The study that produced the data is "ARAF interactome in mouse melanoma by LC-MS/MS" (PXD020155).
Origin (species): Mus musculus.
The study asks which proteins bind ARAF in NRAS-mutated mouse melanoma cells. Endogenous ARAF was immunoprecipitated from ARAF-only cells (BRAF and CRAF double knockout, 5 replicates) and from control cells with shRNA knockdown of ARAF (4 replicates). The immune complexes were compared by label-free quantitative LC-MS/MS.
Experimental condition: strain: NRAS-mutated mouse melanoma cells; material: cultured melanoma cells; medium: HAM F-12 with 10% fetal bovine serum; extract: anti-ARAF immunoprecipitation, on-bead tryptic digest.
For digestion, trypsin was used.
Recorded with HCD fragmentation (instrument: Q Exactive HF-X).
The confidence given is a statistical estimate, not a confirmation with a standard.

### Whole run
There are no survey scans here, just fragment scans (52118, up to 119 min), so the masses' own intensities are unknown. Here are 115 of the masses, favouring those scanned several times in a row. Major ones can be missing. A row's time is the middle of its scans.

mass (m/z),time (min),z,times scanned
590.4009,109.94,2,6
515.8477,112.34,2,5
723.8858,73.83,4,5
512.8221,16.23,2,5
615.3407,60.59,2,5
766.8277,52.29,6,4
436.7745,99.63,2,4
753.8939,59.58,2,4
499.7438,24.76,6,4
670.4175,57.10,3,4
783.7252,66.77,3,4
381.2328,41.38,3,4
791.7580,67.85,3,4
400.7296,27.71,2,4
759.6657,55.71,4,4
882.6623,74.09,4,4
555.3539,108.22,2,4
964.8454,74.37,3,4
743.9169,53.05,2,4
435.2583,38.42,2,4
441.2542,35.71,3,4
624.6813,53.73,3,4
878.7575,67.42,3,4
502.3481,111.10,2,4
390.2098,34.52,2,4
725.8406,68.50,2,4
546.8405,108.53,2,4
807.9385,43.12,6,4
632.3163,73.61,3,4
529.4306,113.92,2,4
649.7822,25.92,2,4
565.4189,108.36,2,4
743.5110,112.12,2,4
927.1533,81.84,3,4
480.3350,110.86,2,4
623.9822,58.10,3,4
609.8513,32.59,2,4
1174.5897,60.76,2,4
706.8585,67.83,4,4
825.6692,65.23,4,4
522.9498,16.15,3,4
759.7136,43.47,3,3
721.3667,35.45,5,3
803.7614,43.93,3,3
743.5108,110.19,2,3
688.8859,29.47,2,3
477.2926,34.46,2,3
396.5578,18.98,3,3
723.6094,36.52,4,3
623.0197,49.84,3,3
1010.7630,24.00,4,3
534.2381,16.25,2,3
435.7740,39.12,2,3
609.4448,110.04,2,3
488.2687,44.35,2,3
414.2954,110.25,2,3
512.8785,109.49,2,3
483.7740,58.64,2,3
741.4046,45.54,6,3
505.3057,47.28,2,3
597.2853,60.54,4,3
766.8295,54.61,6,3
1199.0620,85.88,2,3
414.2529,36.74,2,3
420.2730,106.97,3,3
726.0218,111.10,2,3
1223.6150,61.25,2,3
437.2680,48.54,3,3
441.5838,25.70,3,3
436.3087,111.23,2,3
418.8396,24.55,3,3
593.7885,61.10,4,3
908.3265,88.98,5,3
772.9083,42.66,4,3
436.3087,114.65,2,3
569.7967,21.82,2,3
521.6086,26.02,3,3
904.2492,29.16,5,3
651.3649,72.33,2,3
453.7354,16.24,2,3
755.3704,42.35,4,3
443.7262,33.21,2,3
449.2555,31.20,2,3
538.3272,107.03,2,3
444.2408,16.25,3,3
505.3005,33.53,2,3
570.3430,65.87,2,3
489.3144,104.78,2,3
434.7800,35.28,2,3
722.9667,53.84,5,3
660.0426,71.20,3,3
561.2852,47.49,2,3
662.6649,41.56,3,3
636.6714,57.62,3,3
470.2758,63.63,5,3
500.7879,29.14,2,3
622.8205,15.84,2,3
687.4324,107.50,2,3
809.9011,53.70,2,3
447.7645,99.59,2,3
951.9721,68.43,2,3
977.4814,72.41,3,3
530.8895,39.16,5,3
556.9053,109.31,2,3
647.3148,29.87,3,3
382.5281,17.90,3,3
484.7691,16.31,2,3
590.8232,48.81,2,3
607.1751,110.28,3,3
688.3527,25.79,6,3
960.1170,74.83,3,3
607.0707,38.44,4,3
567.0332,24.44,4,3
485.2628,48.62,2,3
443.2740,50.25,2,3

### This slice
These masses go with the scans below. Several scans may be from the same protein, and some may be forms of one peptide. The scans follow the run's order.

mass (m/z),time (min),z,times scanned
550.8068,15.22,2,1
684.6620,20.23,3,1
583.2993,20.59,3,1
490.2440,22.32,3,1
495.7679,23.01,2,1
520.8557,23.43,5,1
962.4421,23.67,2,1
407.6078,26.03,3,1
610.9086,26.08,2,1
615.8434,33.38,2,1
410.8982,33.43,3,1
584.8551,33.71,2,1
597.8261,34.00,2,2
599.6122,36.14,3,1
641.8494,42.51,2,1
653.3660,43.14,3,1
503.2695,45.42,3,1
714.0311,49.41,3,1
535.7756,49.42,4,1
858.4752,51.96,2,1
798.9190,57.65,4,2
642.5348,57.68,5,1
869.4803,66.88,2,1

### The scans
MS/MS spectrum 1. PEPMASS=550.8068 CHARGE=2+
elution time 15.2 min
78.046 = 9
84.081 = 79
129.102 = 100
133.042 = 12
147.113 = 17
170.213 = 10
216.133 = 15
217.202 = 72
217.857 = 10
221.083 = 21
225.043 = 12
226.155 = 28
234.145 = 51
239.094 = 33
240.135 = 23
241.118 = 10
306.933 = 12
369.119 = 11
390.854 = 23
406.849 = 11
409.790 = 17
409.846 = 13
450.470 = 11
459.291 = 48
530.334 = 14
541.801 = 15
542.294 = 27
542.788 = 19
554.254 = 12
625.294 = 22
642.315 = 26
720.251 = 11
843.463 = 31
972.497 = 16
Putative peptide: KEANQAPKSK, 99%
Protein: Leucine-rich repeat-containing protein 59 (Lrrc59, Q922Q8)
Matched peaks: 147.113 = y1, 234.145 = y2, 459.291 = y4, 530.334 = y5, 843.463 = y8, 972.497 = y9, 642.315 = b6, 129.102 = y1-H2O, 216.133 = y2-H2O, 240.135 = b2-H2O, 241.118 = b2-NH3, 554.254 = b5-NH3, 625.294 = b6-NH3, 541.801 = precursor-H2O^2, 542.294 = precursor-NH3^2, 84.081 = immonium K-NH3

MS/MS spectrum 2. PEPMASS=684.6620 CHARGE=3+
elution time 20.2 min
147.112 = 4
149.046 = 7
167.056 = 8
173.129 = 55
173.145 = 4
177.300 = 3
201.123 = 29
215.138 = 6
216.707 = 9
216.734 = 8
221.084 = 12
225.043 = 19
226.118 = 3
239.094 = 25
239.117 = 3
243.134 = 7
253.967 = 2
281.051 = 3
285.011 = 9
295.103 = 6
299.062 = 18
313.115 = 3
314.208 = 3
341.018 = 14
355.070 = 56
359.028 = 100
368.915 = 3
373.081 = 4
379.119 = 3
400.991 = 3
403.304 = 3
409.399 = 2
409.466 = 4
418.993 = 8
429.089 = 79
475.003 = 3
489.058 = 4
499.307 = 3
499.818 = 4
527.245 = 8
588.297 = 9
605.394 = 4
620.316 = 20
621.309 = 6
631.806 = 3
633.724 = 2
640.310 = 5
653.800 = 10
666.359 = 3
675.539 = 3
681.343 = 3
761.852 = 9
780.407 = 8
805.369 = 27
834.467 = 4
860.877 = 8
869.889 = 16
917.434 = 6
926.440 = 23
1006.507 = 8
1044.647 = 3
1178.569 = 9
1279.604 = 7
Putative peptide: TVLESGGETGDGDNDTTKKK, 99%
Protein: H/ACA ribonucleoprotein complex subunit DKC1 (Dkc1, Q9ESX5)
Matched peaks: 147.112 = y1, 403.304 = y3, 605.394 = y5, 834.467 = y7, 1006.507 = y9, 1178.569 = y11, 1279.604 = y12, 640.310 = y12^2, 761.852 = y15^2, 805.369 = y16^2, 869.889 = y17^2, 926.440 = y18^2, 201.123 = b2, 314.208 = b3, 631.806 = y12-NH3^2, 860.877 = y17-H2O^2, 917.434 = y18-H2O^2, 173.129 = a2

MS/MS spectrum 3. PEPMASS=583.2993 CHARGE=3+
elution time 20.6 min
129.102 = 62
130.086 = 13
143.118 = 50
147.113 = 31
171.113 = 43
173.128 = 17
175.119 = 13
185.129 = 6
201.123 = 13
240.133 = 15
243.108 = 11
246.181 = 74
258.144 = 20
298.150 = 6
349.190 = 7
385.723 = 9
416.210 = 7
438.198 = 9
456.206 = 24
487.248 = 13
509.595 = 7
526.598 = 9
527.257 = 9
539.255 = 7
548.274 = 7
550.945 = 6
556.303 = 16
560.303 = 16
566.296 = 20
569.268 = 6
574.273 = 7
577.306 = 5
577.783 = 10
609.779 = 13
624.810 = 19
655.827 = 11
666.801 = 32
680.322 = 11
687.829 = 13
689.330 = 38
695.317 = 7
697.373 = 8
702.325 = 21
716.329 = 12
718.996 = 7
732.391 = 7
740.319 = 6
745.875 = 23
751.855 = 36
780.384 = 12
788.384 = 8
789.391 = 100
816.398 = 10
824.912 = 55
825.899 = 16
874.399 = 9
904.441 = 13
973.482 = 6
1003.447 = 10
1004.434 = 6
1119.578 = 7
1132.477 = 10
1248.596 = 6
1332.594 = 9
Putative peptide: VASLEESKGDRSQDVK, 99%
Protein: Cytoskeleton-associated protein 4 (Ckap4, Q8BMK4)
Matched peaks: 147.113 = y1, 246.181 = y2, 732.391 = y6, 904.441 = y8, 1119.578 = y10, 624.810 = y11^2, 689.330 = y12^2, 745.875 = y13^2, 789.391 = y14^2, 526.598 = y14^3, 824.912 = y15^2, 171.113 = b2, 258.144 = b3, 751.855 = b14^2, 129.102 = y1-H2O, 130.086 = y1-NH3, 680.322 = y12-H2O^2, 780.384 = y14-H2O^2, 816.398 = y15-NH3^2, 240.133 = b3-H2O, 143.118 = a2, 173.128 = internal SL-CO, 201.123 = internal SL

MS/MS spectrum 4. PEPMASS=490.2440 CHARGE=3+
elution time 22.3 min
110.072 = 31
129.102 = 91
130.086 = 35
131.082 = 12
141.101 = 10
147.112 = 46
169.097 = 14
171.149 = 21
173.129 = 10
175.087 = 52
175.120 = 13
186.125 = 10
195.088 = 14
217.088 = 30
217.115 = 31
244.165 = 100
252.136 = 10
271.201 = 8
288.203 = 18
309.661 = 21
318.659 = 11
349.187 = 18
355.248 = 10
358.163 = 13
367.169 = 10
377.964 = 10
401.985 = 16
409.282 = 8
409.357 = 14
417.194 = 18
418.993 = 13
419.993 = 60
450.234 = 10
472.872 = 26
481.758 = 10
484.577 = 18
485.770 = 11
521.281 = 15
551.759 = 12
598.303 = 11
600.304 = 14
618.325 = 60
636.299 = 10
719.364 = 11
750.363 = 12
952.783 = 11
Putative peptide: HGKPTDNTPATW[+15.9949]K, 90%
Protein: H/ACA ribonucleoprotein complex subunit DKC1 (Dkc1, Q9ESX5)
Matched peaks: 147.112 = y1, 349.187 = y2, 450.234 = y3, 618.325 = y5, 309.661 = y5^2, 719.364 = y6, 195.088 = b2, 521.281 = b5, 636.299 = b6, 318.659 = b6^2, 750.363 = b7, 129.102 = y1-H2O, 130.086 = y1-NH3, 600.304 = y5-H2O, 252.136 = b5-H2O^2, 367.169 = b7-NH3^2, 417.194 = b8-H2O^2, 551.759 = b11-H2O^2, 484.577 = precursor-NH3^3, 110.072 = immonium H

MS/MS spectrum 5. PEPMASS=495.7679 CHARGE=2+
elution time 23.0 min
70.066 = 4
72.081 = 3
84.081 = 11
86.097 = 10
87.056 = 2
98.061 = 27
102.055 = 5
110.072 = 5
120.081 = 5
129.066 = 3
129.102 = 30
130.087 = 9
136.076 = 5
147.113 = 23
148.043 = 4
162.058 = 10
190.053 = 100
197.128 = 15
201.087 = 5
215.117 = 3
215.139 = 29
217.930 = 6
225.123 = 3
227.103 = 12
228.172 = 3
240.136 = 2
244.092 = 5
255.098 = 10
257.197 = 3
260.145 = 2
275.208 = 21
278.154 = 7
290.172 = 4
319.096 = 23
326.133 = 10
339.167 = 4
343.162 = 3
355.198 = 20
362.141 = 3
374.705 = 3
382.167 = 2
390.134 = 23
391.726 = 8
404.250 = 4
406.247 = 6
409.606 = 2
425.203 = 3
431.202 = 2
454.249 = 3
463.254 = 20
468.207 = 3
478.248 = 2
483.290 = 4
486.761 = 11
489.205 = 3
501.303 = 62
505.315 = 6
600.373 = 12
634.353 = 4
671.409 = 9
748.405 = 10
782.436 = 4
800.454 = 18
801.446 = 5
Putative peptide: EINEVKMK, 99%
Protein: Cytoskeleton-associated protein 4 (Ckap4, Q8BMK4)
Matched peaks: 147.113 = y1, 278.154 = y2, 406.247 = y3, 505.315 = y4, 634.353 = y5, 748.405 = y6, 374.705 = y6^2, 129.102 = y1-H2O, 130.087 = y1-NH3, 260.145 = y2-H2O, 225.123 = b2-H2O, 339.167 = b3-H2O, 468.207 = b4-H2O, 102.055 = a1, 215.139 = a2, 486.761 = precursor-H2O^2, 343.162 = internal NEV, 72.081 = immonium V, 84.081 = immonium K-NH3, 86.097 = immonium L/I, 87.056 = immonium N

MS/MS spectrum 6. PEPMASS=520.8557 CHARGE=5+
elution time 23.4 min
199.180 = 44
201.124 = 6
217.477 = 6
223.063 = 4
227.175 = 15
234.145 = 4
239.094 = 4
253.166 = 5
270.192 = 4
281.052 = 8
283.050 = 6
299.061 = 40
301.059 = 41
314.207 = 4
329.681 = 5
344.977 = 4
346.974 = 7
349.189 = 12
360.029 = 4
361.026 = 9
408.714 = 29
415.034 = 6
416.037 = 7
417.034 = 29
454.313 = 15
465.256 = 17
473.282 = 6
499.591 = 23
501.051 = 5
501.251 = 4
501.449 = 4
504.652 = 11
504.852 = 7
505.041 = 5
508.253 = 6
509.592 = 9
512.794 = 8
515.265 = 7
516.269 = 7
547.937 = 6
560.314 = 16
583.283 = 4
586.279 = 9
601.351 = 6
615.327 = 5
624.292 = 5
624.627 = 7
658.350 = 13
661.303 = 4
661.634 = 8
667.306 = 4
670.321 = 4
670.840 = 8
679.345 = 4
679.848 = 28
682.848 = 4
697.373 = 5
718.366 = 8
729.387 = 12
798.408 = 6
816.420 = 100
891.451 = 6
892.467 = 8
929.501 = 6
Putative peptide: QMPSFPEMVYYIQEKASHRMK, 60%
Protein: Proteasome adapter and scaffold protein ECM29 (Ecpas, Q6PDI5), if the peptide is right
Matched peaks: 658.350 = y5, 329.681 = y5^2, 729.387 = y6, 892.467 = y14^2

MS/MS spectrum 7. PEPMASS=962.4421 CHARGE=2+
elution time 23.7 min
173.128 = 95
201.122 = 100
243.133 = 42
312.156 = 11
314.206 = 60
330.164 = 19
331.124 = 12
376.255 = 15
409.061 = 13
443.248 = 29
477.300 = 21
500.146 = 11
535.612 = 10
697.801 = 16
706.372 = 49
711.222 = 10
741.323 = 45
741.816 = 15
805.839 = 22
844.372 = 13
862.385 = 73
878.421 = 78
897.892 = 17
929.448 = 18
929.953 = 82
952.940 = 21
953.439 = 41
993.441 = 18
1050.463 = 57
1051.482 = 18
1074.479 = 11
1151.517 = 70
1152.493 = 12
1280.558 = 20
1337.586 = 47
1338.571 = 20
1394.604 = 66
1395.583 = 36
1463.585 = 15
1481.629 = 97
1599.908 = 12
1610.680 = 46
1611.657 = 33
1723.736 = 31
Compared with scan 2, this peptide measures about 128.09 Da lighter. The peaks in common include that scan's b2 and b3. Shifted by that mass: scan 2's y5 to 477.300 (y4 here), y7 to 706.372 (y6 here), y9 to 878.421 (y8 here), y11 to 1050.463 (y10 here), y12 to 1151.517 (y11 here).
Putative peptide: TVLESGGETGDGDNDTTKK, 99%
Protein: H/ACA ribonucleoprotein complex subunit DKC1 (Dkc1, Q9ESX5)
Matched peaks: 376.255 = y3, 477.300 = y4, 706.372 = y6, 878.421 = y8, 993.441 = y9, 1050.463 = y10, 1151.517 = y11, 1280.558 = y12, 1337.586 = y13, 1394.604 = y14, 697.801 = y14^2, 1481.629 = y15, 741.323 = y15^2, 1610.680 = y16, 805.839 = y16^2, 1723.736 = y17, 862.385 = y17^2, 201.122 = b2, 314.206 = b3, 443.248 = b4, 173.128 = a2, 953.439 = precursor-H2O^2, 243.133 = internal LE, 312.156 = internal LES-H2O, 330.164 = internal LES, 331.124 = internal NDT

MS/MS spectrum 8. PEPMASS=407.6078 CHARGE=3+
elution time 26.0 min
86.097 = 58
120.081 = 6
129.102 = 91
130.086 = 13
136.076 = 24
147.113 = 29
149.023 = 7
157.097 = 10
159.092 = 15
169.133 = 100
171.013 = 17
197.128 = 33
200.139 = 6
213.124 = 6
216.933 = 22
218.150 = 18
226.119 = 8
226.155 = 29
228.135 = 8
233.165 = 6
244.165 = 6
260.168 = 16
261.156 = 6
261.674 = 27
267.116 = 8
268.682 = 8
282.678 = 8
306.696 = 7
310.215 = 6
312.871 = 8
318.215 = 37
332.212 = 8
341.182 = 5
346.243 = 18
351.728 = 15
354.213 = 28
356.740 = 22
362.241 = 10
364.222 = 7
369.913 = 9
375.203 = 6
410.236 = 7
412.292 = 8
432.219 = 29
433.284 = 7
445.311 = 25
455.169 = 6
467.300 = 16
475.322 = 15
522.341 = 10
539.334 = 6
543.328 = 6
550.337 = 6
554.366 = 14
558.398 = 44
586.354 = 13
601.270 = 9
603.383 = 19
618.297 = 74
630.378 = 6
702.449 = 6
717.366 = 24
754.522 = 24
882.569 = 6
Putative peptide: LPKQPVIVKAK, 99%
Protein: Large ribosomal subunit protein uL15 (Rpl27a, P14115)
Matched peaks: 147.113 = y1, 218.150 = y2, 346.243 = y3, 445.311 = y4, 558.398 = y5, 754.522 = y7, 882.569 = y8, 554.366 = y10^2, 369.913 = y10^3, 467.300 = b4, 282.678 = b5^2, 332.212 = b6^2, 129.102 = y1-H2O, 130.086 = y1-NH3, 200.139 = y2-H2O, 433.284 = y8-NH3^2, 310.215 = internal PVI, 354.213 = internal PKQ, 412.292 = internal IVKA, 550.337 = internal PKQPV, 86.097 = immonium L/I

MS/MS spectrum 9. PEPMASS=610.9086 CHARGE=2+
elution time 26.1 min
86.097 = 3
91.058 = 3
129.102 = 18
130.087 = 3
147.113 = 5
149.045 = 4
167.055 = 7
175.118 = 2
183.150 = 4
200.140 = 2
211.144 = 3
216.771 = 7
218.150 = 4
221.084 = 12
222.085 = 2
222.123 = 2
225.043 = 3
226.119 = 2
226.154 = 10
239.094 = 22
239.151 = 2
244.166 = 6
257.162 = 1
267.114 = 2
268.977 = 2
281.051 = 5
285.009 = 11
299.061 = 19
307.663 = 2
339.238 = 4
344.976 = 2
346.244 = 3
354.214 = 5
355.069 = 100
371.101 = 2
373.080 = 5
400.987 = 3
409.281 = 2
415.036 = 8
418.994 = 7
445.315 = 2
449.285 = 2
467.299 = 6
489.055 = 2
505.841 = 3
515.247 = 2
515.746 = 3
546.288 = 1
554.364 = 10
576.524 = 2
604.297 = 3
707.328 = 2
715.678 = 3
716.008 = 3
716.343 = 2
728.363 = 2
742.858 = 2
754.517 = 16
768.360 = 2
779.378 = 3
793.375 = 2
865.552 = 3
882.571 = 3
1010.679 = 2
Same neutral mass as scan 8, at another charge and at about the same time. The peaks in common include that scan's b4, y1, y2, y3, y4, y7, y8 and y10^2.
Putative peptide: LPKQPVIVKAK, 99%
Protein: Large ribosomal subunit protein uL15 (Rpl27a, P14115)
Matched peaks: 147.113 = y1, 218.150 = y2, 346.244 = y3, 445.315 = y4, 754.517 = y7, 882.571 = y8, 1010.679 = y9, 505.841 = y9^2, 554.364 = y10^2, 211.144 = b2, 339.238 = b3, 467.299 = b4, 129.102 = y1-H2O, 130.087 = y1-NH3, 200.140 = y2-H2O, 865.552 = y8-NH3, 449.285 = b4-H2O, 183.150 = a2, 86.097 = immonium L/I

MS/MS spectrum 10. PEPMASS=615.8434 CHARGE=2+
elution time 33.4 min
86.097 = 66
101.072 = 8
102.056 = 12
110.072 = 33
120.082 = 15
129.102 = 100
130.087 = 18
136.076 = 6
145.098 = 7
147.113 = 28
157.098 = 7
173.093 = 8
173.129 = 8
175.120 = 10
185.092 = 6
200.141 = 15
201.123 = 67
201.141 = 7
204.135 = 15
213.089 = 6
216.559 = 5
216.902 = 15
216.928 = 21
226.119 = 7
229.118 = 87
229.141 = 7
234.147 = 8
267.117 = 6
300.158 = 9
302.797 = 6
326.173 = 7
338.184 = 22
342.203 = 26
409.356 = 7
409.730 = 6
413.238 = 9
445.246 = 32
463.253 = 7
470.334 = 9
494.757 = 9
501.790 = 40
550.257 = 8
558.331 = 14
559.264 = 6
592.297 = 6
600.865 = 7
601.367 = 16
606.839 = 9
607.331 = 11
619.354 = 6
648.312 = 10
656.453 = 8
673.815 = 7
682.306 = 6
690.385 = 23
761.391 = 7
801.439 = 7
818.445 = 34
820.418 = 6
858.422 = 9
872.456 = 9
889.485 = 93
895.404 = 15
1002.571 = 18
Putative peptide: DLIAQARTGTGK, 99%
Protein: Nucleolar RNA helicase 2 (Ddx21, Q9JIK5) (or a close relative)
Matched peaks: 147.113 = y1, 204.135 = y2, 463.253 = y5, 619.354 = y6, 690.385 = y7, 818.445 = y8, 409.730 = y8^2, 889.485 = y9, 445.246 = y9^2, 1002.571 = y10, 501.790 = y10^2, 558.331 = y11^2, 229.118 = b2, 342.203 = b3, 413.238 = b4, 129.102 = y1-H2O, 130.087 = y1-NH3, 872.456 = y9-NH3, 201.123 = a2, 606.839 = precursor-H2O^2, 607.331 = precursor-NH3^2, 86.097 = immonium L/I, 101.072 = immonium Q

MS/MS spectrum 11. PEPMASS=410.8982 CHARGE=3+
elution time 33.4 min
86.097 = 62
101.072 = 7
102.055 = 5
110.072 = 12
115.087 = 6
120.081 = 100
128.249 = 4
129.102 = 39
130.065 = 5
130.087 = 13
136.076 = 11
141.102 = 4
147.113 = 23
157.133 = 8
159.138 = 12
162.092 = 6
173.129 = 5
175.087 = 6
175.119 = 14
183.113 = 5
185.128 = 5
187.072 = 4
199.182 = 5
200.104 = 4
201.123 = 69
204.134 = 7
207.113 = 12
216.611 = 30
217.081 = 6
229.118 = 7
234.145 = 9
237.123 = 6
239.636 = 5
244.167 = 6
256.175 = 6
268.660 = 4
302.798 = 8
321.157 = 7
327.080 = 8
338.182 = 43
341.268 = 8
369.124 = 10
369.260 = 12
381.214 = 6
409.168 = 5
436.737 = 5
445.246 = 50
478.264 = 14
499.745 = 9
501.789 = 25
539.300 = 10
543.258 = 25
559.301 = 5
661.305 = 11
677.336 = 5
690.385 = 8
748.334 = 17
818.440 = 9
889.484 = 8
The same neutral mass as scan 10, in a different charge state and at about the same time. The peaks in common include that scan's b2, y1, y2, y7, y8, y9, y9^2 and y10^2.
Putative peptide: DLIAQARTGTGK, 99%
Protein: Nucleolar RNA helicase 2 (Ddx21, Q9JIK5) (or a close relative)
Matched peaks: 147.113 = y1, 204.134 = y2, 690.385 = y7, 818.440 = y8, 889.484 = y9, 445.246 = y9^2, 501.789 = y10^2, 229.118 = b2, 129.102 = y1-H2O, 130.087 = y1-NH3, 436.737 = y9-NH3^2, 201.123 = a2, 86.097 = immonium L/I, 101.072 = immonium Q

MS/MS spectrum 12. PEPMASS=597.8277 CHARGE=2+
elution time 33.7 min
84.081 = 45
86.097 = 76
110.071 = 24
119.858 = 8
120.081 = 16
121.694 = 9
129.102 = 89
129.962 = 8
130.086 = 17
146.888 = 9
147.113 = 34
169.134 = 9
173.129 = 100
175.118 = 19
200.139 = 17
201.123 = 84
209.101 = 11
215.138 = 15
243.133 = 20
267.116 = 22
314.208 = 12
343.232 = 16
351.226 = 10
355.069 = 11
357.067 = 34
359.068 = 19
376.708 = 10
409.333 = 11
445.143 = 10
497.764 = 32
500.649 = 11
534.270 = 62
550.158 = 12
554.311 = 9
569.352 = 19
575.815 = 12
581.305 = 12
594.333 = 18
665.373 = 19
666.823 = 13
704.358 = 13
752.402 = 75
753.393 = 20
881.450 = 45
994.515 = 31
Putative peptide: SLLESAYQRK, 99%
Protein: Paired amphipathic helix protein Sin3a (Sin3a, Q60520)
Matched peaks: 147.113 = y1, 594.333 = y4, 665.373 = y5, 752.402 = y6, 376.708 = y6^2, 881.450 = y7, 994.515 = y8, 497.764 = y8^2, 554.311 = y9^2, 201.123 = b2, 314.208 = b3, 129.102 = y1-H2O, 130.086 = y1-NH3, 173.129 = a2, 215.138 = internal LE-CO, 243.133 = internal LE, 84.081 = immonium K-NH3, 86.097 = immonium L/I

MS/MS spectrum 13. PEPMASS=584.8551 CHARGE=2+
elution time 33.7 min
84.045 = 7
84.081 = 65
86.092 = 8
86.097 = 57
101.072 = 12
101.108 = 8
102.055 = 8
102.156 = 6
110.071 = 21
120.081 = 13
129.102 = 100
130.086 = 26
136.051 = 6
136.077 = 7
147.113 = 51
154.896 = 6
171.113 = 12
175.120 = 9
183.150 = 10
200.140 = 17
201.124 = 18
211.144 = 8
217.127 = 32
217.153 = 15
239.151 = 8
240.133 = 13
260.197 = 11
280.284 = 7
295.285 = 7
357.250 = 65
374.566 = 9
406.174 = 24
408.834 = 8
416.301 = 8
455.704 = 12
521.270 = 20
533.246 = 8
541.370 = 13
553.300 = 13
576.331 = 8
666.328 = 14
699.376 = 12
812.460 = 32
Putative peptide: KQNGTVALPLK, 99%
Protein: XIAP-associated factor 1 (Xaf1, Q5NBU8)
Matched peaks: 147.113 = y1, 260.197 = y2, 357.250 = y3, 541.370 = y5, 699.376 = b7, 812.460 = b8, 129.102 = y1-H2O, 130.086 = y1-NH3, 239.151 = b2-H2O, 240.133 = b2-NH3, 101.108 = a1, 84.045 = immonium Q-NH3, 84.081 = immonium K-NH3, 86.097 = immonium L/I, 101.072 = immonium Q

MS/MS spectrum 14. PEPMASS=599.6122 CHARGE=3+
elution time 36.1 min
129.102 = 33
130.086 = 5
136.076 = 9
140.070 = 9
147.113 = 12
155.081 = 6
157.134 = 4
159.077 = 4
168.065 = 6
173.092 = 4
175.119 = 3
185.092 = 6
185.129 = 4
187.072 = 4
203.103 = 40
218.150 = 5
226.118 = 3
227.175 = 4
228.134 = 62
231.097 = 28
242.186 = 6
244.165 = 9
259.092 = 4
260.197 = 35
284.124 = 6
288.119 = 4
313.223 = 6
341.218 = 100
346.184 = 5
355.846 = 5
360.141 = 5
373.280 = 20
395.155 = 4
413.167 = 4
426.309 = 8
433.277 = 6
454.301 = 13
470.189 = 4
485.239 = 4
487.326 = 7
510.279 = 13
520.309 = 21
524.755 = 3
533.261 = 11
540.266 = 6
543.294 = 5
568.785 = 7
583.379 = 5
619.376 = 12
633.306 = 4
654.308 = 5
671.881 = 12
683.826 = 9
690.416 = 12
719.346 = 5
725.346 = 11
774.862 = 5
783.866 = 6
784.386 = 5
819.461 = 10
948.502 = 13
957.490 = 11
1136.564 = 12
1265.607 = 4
Putative peptide: TEEATEGMEEAVSSKAK, 99%
Protein: Nucleolar RNA helicase 2 (Ddx21, Q9JIK5)
Matched peaks: 147.113 = y1, 218.150 = y2, 433.277 = y4, 520.309 = y5, 619.376 = y6, 690.416 = y7, 819.461 = y8, 948.502 = y9, 1136.564 = y11, 568.785 = y11^2, 1265.607 = y12, 633.306 = y12^2, 683.826 = y13^2, 719.346 = y14^2, 783.866 = y15^2, 231.097 = b2, 360.141 = b3, 129.102 = y1-H2O, 130.086 = y1-NH3, 774.862 = y15-H2O^2, 413.167 = b4-H2O, 203.103 = a2, 288.119 = internal TEG

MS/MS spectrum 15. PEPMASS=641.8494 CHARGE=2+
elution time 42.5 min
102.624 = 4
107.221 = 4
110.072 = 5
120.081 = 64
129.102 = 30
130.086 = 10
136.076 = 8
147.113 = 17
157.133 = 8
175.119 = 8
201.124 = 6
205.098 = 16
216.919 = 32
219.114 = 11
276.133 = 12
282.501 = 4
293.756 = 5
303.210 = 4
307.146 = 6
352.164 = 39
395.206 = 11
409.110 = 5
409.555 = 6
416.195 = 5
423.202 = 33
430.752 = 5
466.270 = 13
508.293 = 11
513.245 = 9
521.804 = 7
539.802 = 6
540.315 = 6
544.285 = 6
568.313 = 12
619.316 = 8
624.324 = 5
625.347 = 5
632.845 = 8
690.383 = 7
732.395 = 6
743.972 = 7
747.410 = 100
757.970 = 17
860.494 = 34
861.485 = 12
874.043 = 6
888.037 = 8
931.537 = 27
Putative peptide: FGFAIGSQTARK, 99%
Protein: PEST proteolytic signal-containing nuclear protein (Pcnp, Q6P8I4)
Matched peaks: 147.113 = y1, 303.210 = y2, 690.383 = y6, 747.410 = y7, 860.494 = y8, 430.752 = y8^2, 931.537 = y9, 466.270 = y9^2, 539.802 = y10^2, 568.313 = y11^2, 205.098 = b2, 352.164 = b3, 423.202 = b4, 129.102 = y1-H2O, 130.086 = y1-NH3, 395.206 = a4, 632.845 = precursor-H2O^2, 219.114 = internal FA, 276.133 = internal GFA, 120.081 = immonium F

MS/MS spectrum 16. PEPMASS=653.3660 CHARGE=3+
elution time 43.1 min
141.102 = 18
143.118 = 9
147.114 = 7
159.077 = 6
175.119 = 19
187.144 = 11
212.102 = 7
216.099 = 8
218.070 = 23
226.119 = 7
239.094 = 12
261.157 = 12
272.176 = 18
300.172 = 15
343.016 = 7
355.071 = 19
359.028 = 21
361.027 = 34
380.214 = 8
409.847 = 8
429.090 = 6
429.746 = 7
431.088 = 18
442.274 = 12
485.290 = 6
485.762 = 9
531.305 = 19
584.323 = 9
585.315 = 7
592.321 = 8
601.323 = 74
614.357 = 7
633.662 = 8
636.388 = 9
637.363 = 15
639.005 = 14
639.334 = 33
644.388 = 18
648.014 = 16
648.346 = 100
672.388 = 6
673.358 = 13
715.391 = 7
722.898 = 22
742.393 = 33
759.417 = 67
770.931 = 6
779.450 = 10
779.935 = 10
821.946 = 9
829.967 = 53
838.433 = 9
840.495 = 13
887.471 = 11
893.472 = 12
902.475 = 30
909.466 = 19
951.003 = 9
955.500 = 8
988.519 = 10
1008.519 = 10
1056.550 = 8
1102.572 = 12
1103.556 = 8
Putative peptide: LWTLVSEQTRVNAAKNK, 90%
Protein: Large ribosomal subunit protein uL15 (Rpl27a, P14115)
Matched peaks: 147.114 = y1, 261.157 = y2, 722.898 = y13^2, 779.450 = y14^2, 829.967 = y15^2, 300.172 = b2, 770.931 = y14-NH3^2, 272.176 = a2

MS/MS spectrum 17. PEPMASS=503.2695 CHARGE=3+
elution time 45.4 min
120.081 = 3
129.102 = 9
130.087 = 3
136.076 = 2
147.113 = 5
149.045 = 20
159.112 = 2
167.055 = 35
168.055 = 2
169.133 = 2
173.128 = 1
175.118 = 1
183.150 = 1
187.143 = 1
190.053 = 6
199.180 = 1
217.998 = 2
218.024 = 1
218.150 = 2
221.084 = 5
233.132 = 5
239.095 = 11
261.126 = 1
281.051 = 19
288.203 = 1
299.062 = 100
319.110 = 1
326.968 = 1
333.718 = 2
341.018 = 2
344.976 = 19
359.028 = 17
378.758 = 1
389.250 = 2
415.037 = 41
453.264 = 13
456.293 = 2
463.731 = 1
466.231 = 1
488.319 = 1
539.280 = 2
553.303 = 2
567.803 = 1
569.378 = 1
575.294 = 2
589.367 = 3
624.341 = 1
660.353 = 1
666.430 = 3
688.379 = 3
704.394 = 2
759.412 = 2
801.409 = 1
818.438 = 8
Putative peptide: M[+15.9949]IINDPRYSALAK, 90%
Protein: Pre-mRNA-processing factor 40 homolog A (Prpf40a, Q9R1C7)
Matched peaks: 147.113 = y1, 218.150 = y2, 453.264 = y8^2, 567.803 = y10^2, 624.341 = y11^2, 261.126 = b2, 129.102 = y1-H2O, 130.087 = y1-NH3, 539.280 = b5-CH4SO, 233.132 = a2, 136.076 = immonium Y

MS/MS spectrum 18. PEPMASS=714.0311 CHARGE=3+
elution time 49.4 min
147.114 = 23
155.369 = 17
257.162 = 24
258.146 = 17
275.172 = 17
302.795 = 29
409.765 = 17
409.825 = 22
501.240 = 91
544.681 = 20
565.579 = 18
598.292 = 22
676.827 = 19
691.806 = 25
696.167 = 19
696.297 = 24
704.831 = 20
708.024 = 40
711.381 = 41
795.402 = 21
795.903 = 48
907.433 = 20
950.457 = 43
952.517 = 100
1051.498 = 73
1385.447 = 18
Putative peptide: RTQDPLLAGHTGLDNFEQK, 99%
Protein: NEDD4-binding protein 2-like 2 (N4bp2, F8VQG7)
Matched peaks: 147.114 = y1, 275.172 = y2, 950.457 = y8, 1051.498 = y9, 501.240 = b4, 598.292 = b5, 711.381 = b6, 952.517 = b9, 795.402 = b15^2, 257.162 = y2-H2O, 258.146 = y2-NH3, 708.024 = precursor-H2O^3

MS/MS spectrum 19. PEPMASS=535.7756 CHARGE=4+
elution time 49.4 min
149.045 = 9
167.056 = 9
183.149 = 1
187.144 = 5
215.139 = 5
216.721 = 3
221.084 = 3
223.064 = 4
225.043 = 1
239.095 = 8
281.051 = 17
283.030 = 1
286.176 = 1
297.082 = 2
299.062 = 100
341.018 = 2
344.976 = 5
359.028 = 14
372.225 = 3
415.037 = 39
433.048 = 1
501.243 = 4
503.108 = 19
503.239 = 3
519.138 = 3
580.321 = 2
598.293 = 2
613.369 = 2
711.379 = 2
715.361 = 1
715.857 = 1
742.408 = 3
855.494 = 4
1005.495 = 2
The same neutral mass as scan 18, at another charge and at about the same time. Shared peaks include scan 18's b4, b5 and b6.
Putative peptide: RTQDPLLAGHTGLDNFEQK, 60%
Protein: NEDD4-binding protein 2-like 2 (N4bp2, F8VQG7), if the peptide is right
Matched peaks: 715.361 = y13^2, 501.243 = b4, 598.293 = b5, 711.379 = b6, 715.857 = y13^2+i
Probable co-eluting peptide: TLIEAGLPQK/2 at m/z 535.32, with 215.139 = b2, 372.225 = y3, 613.369 = y6, 742.408 = y7, 855.494 = y8

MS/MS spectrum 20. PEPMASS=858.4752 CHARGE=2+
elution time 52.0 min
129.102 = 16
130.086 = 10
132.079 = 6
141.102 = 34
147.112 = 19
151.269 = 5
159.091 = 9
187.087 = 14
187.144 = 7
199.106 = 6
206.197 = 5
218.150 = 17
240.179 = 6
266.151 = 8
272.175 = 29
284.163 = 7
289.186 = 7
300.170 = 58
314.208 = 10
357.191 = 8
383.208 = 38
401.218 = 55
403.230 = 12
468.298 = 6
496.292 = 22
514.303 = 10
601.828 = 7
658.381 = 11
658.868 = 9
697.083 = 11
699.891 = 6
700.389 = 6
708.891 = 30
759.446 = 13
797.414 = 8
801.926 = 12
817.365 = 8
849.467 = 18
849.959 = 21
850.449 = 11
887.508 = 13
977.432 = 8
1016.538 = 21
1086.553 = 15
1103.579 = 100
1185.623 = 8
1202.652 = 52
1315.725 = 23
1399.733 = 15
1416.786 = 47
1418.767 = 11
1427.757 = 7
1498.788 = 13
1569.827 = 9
Relative to scan 16, this peptide measures about 242.14 Da lighter. Recurring here: scan 16's b2 and y1. Moved by the same mass, divided by the ion's charge: scan 16's y13^2 to 601.828 (y11^2 here), y14^2 to 658.381 (y12^2 here), y15^2 to 708.891 (y13^2 here).
Putative peptide: LWTLVSEQTRVNAAK, 99%
Protein: Large ribosomal subunit protein uL15 (Rpl27a, P14115)
Matched peaks: 147.112 = y1, 218.150 = y2, 289.186 = y3, 403.230 = y4, 759.446 = y7, 887.508 = y8, 1016.538 = y9, 1103.579 = y10, 1202.652 = y11, 601.828 = y11^2, 1315.725 = y12, 658.381 = y12^2, 1416.786 = y13, 708.891 = y13^2, 801.926 = y14^2, 300.170 = b2, 401.218 = b3, 514.303 = b4, 700.389 = b6, 1427.757 = b12, 1498.788 = b13, 1569.827 = b14, 129.102 = y1-H2O, 130.086 = y1-NH3, 1086.553 = y10-NH3, 1185.623 = y11-NH3, 1399.733 = y13-NH3, 699.891 = y13-H2O^2, 383.208 = b3-H2O, 496.292 = b4-H2O, 272.175 = a2, 849.467 = precursor-H2O^2, 849.959 = precursor-NH3^2, 314.208 = internal TLV, 159.091 = immonium W

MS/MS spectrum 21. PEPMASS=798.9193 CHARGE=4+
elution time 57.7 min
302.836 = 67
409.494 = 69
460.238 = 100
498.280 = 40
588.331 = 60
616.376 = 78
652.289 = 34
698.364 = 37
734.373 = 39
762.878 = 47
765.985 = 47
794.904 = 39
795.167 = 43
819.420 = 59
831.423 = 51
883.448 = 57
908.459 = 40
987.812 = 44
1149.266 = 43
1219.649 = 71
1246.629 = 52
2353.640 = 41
Putative peptide: KDRKPLQEDDVAEIQHAEEFLIKPESK, 90%
Protein: H/ACA ribonucleoprotein complex subunit DKC1 (Dkc1, Q9ESX5)
Matched peaks: 460.238 = y4, 588.331 = y5, 1219.649 = y10, 498.280 = b8^2, 698.364 = b12^2, 762.878 = b13^2, 819.420 = b14^2, 883.448 = b15^2, 1246.629 = b21^2, 831.423 = b21^3

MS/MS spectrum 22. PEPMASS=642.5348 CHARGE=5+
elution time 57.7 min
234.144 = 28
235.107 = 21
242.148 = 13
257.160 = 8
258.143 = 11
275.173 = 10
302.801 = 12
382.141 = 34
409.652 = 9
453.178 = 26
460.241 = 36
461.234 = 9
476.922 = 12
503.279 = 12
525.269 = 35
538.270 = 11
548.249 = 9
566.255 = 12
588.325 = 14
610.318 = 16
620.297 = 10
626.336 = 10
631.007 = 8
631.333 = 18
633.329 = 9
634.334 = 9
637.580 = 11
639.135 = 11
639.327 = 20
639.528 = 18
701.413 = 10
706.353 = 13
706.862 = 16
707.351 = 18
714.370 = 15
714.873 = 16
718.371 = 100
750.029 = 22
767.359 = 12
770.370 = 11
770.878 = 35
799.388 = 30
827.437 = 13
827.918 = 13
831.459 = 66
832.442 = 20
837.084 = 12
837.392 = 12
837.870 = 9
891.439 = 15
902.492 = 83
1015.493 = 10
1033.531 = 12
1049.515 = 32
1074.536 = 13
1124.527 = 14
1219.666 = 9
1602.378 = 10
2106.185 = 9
Putative peptide: KDRKP[+15.9949]LQEDDVAEIQHAEEFLIKPESK, 30%
Protein: H/ACA ribonucleoprotein complex subunit DKC1 (Dkc1, Q9ESX5), if the peptide is right
Matched peaks: 234.144 = y2, 460.241 = y4, 588.325 = y5, 701.413 = y6, 1219.666 = y10, 610.318 = y10^2, 714.370 = y12^2, 706.353 = b12^2, 770.878 = b13^2, 827.437 = b14^2, 891.439 = b15^2, 1124.527 = b19^2, 750.029 = b19^3, 1033.531 = y18-NH3^2, 639.135 = precursor-NH3^5, 503.279 = internal EFLI, 714.873 = y12^2+i

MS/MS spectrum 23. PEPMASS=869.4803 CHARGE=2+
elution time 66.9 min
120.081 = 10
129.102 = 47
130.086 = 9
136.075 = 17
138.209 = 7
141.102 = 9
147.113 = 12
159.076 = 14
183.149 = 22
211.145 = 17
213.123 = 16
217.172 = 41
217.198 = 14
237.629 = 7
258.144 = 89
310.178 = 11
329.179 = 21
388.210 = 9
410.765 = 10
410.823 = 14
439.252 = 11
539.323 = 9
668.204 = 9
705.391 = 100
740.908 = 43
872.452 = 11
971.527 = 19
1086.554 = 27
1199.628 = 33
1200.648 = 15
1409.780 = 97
Putative peptide: TGVAPIIDVVRSGYYK, 99%
Protein: Large ribosomal subunit protein uL15 (Rpl27a, P14115)
Matched peaks: 147.113 = y1, 310.178 = y2, 872.452 = y7, 971.527 = y8, 1086.554 = y9, 1199.628 = y10, 1409.780 = y12, 705.391 = y12^2, 740.908 = y13^2, 159.076 = b2, 258.144 = b3, 329.179 = b4, 539.323 = b6, 129.102 = y1-H2O, 130.086 = y1-NH3, 183.149 = internal PI-CO, 211.145 = internal PI, 439.252 = internal PIID, 136.075 = immonium Y

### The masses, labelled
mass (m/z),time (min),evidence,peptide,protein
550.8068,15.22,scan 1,KEANQAPKSK,Lrrc59
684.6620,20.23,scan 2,TVLESGGETGDGDNDTTKKK,Dkc1
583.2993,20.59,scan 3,VASLEESKGDRSQDVK,Ckap4
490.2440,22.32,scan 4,HGKPTDNTPATW[+15.9949]K,Dkc1
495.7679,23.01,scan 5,EINEVKMK,Ckap4
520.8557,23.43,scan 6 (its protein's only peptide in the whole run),QMPSFPEMVYYIQEKASHRMK (uncertain),"Ecpas, if the peptide is right (rests on one peptide)"
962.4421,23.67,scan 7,TVLESGGETGDGDNDTTKK,Dkc1
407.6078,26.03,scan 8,LPKQPVIVKAK,Rpl27a
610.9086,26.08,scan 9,LPKQPVIVKAK,Rpl27a
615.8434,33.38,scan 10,DLIAQARTGTGK,Ddx21 (or a close relative)
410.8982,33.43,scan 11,DLIAQARTGTGK,Ddx21 (or a close relative)
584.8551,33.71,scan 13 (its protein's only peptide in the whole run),KQNGTVALPLK,Xaf1 (rests on one peptide)
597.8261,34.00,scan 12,SLLESAYQRK,Sin3a
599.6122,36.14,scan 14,TEEATEGMEEAVSSKAK,Ddx21
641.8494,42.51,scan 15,FGFAIGSQTARK,Pcnp
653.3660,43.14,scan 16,LWTLVSEQTRVNAAKNK,Rpl27a
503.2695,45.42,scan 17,M[+15.9949]IINDPRYSALAK,Prpf40a
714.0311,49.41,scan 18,RTQDPLLAGHTGLDNFEQK,N4bp2
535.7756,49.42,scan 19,RTQDPLLAGHTGLDNFEQK (uncertain),"N4bp2, if the peptide is right"
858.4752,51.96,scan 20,LWTLVSEQTRVNAAK,Rpl27a
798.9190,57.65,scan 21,KDRKPLQEDDVAEIQHAEEFLIKPESK,Dkc1
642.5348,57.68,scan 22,KDRKP[+15.9949]LQEDDVAEIQHAEEFLIKPESK (only a guess),"Dkc1, if the peptide is right"
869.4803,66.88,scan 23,TGVAPIIDVVRSGYYK,Rpl27a

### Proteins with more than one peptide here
- Scans 2, 4, 7 and 21: 4 peptides of H/ACA ribonucleoprotein complex subunit DKC1 (Dkc1, Q9ESX5). These scans cover residues 17-43, 401-413 and 477-496 of its 509 residues. Scan 22 may belong here too.
- Scans 3 and 5: 2 peptides of Cytoskeleton-associated protein 4 (Ckap4, Q8BMK4). These scans cover residues 244-267 of its 575 residues.
- Scans 8, 9, 16, 20 and 23: 4 peptides of Large ribosomal subunit protein uL15 (Rpl27a, P14115). These scans cover residues 78-110 and 117-127 of its 148 residues.
- Scans 10, 11 and 14: 2 peptides of Nucleolar RNA helicase 2 (Ddx21, Q9JIK5). These scans cover residues 40-56 and 297-308 of its 851 residues. 1 of the peptides could also come from a close relative.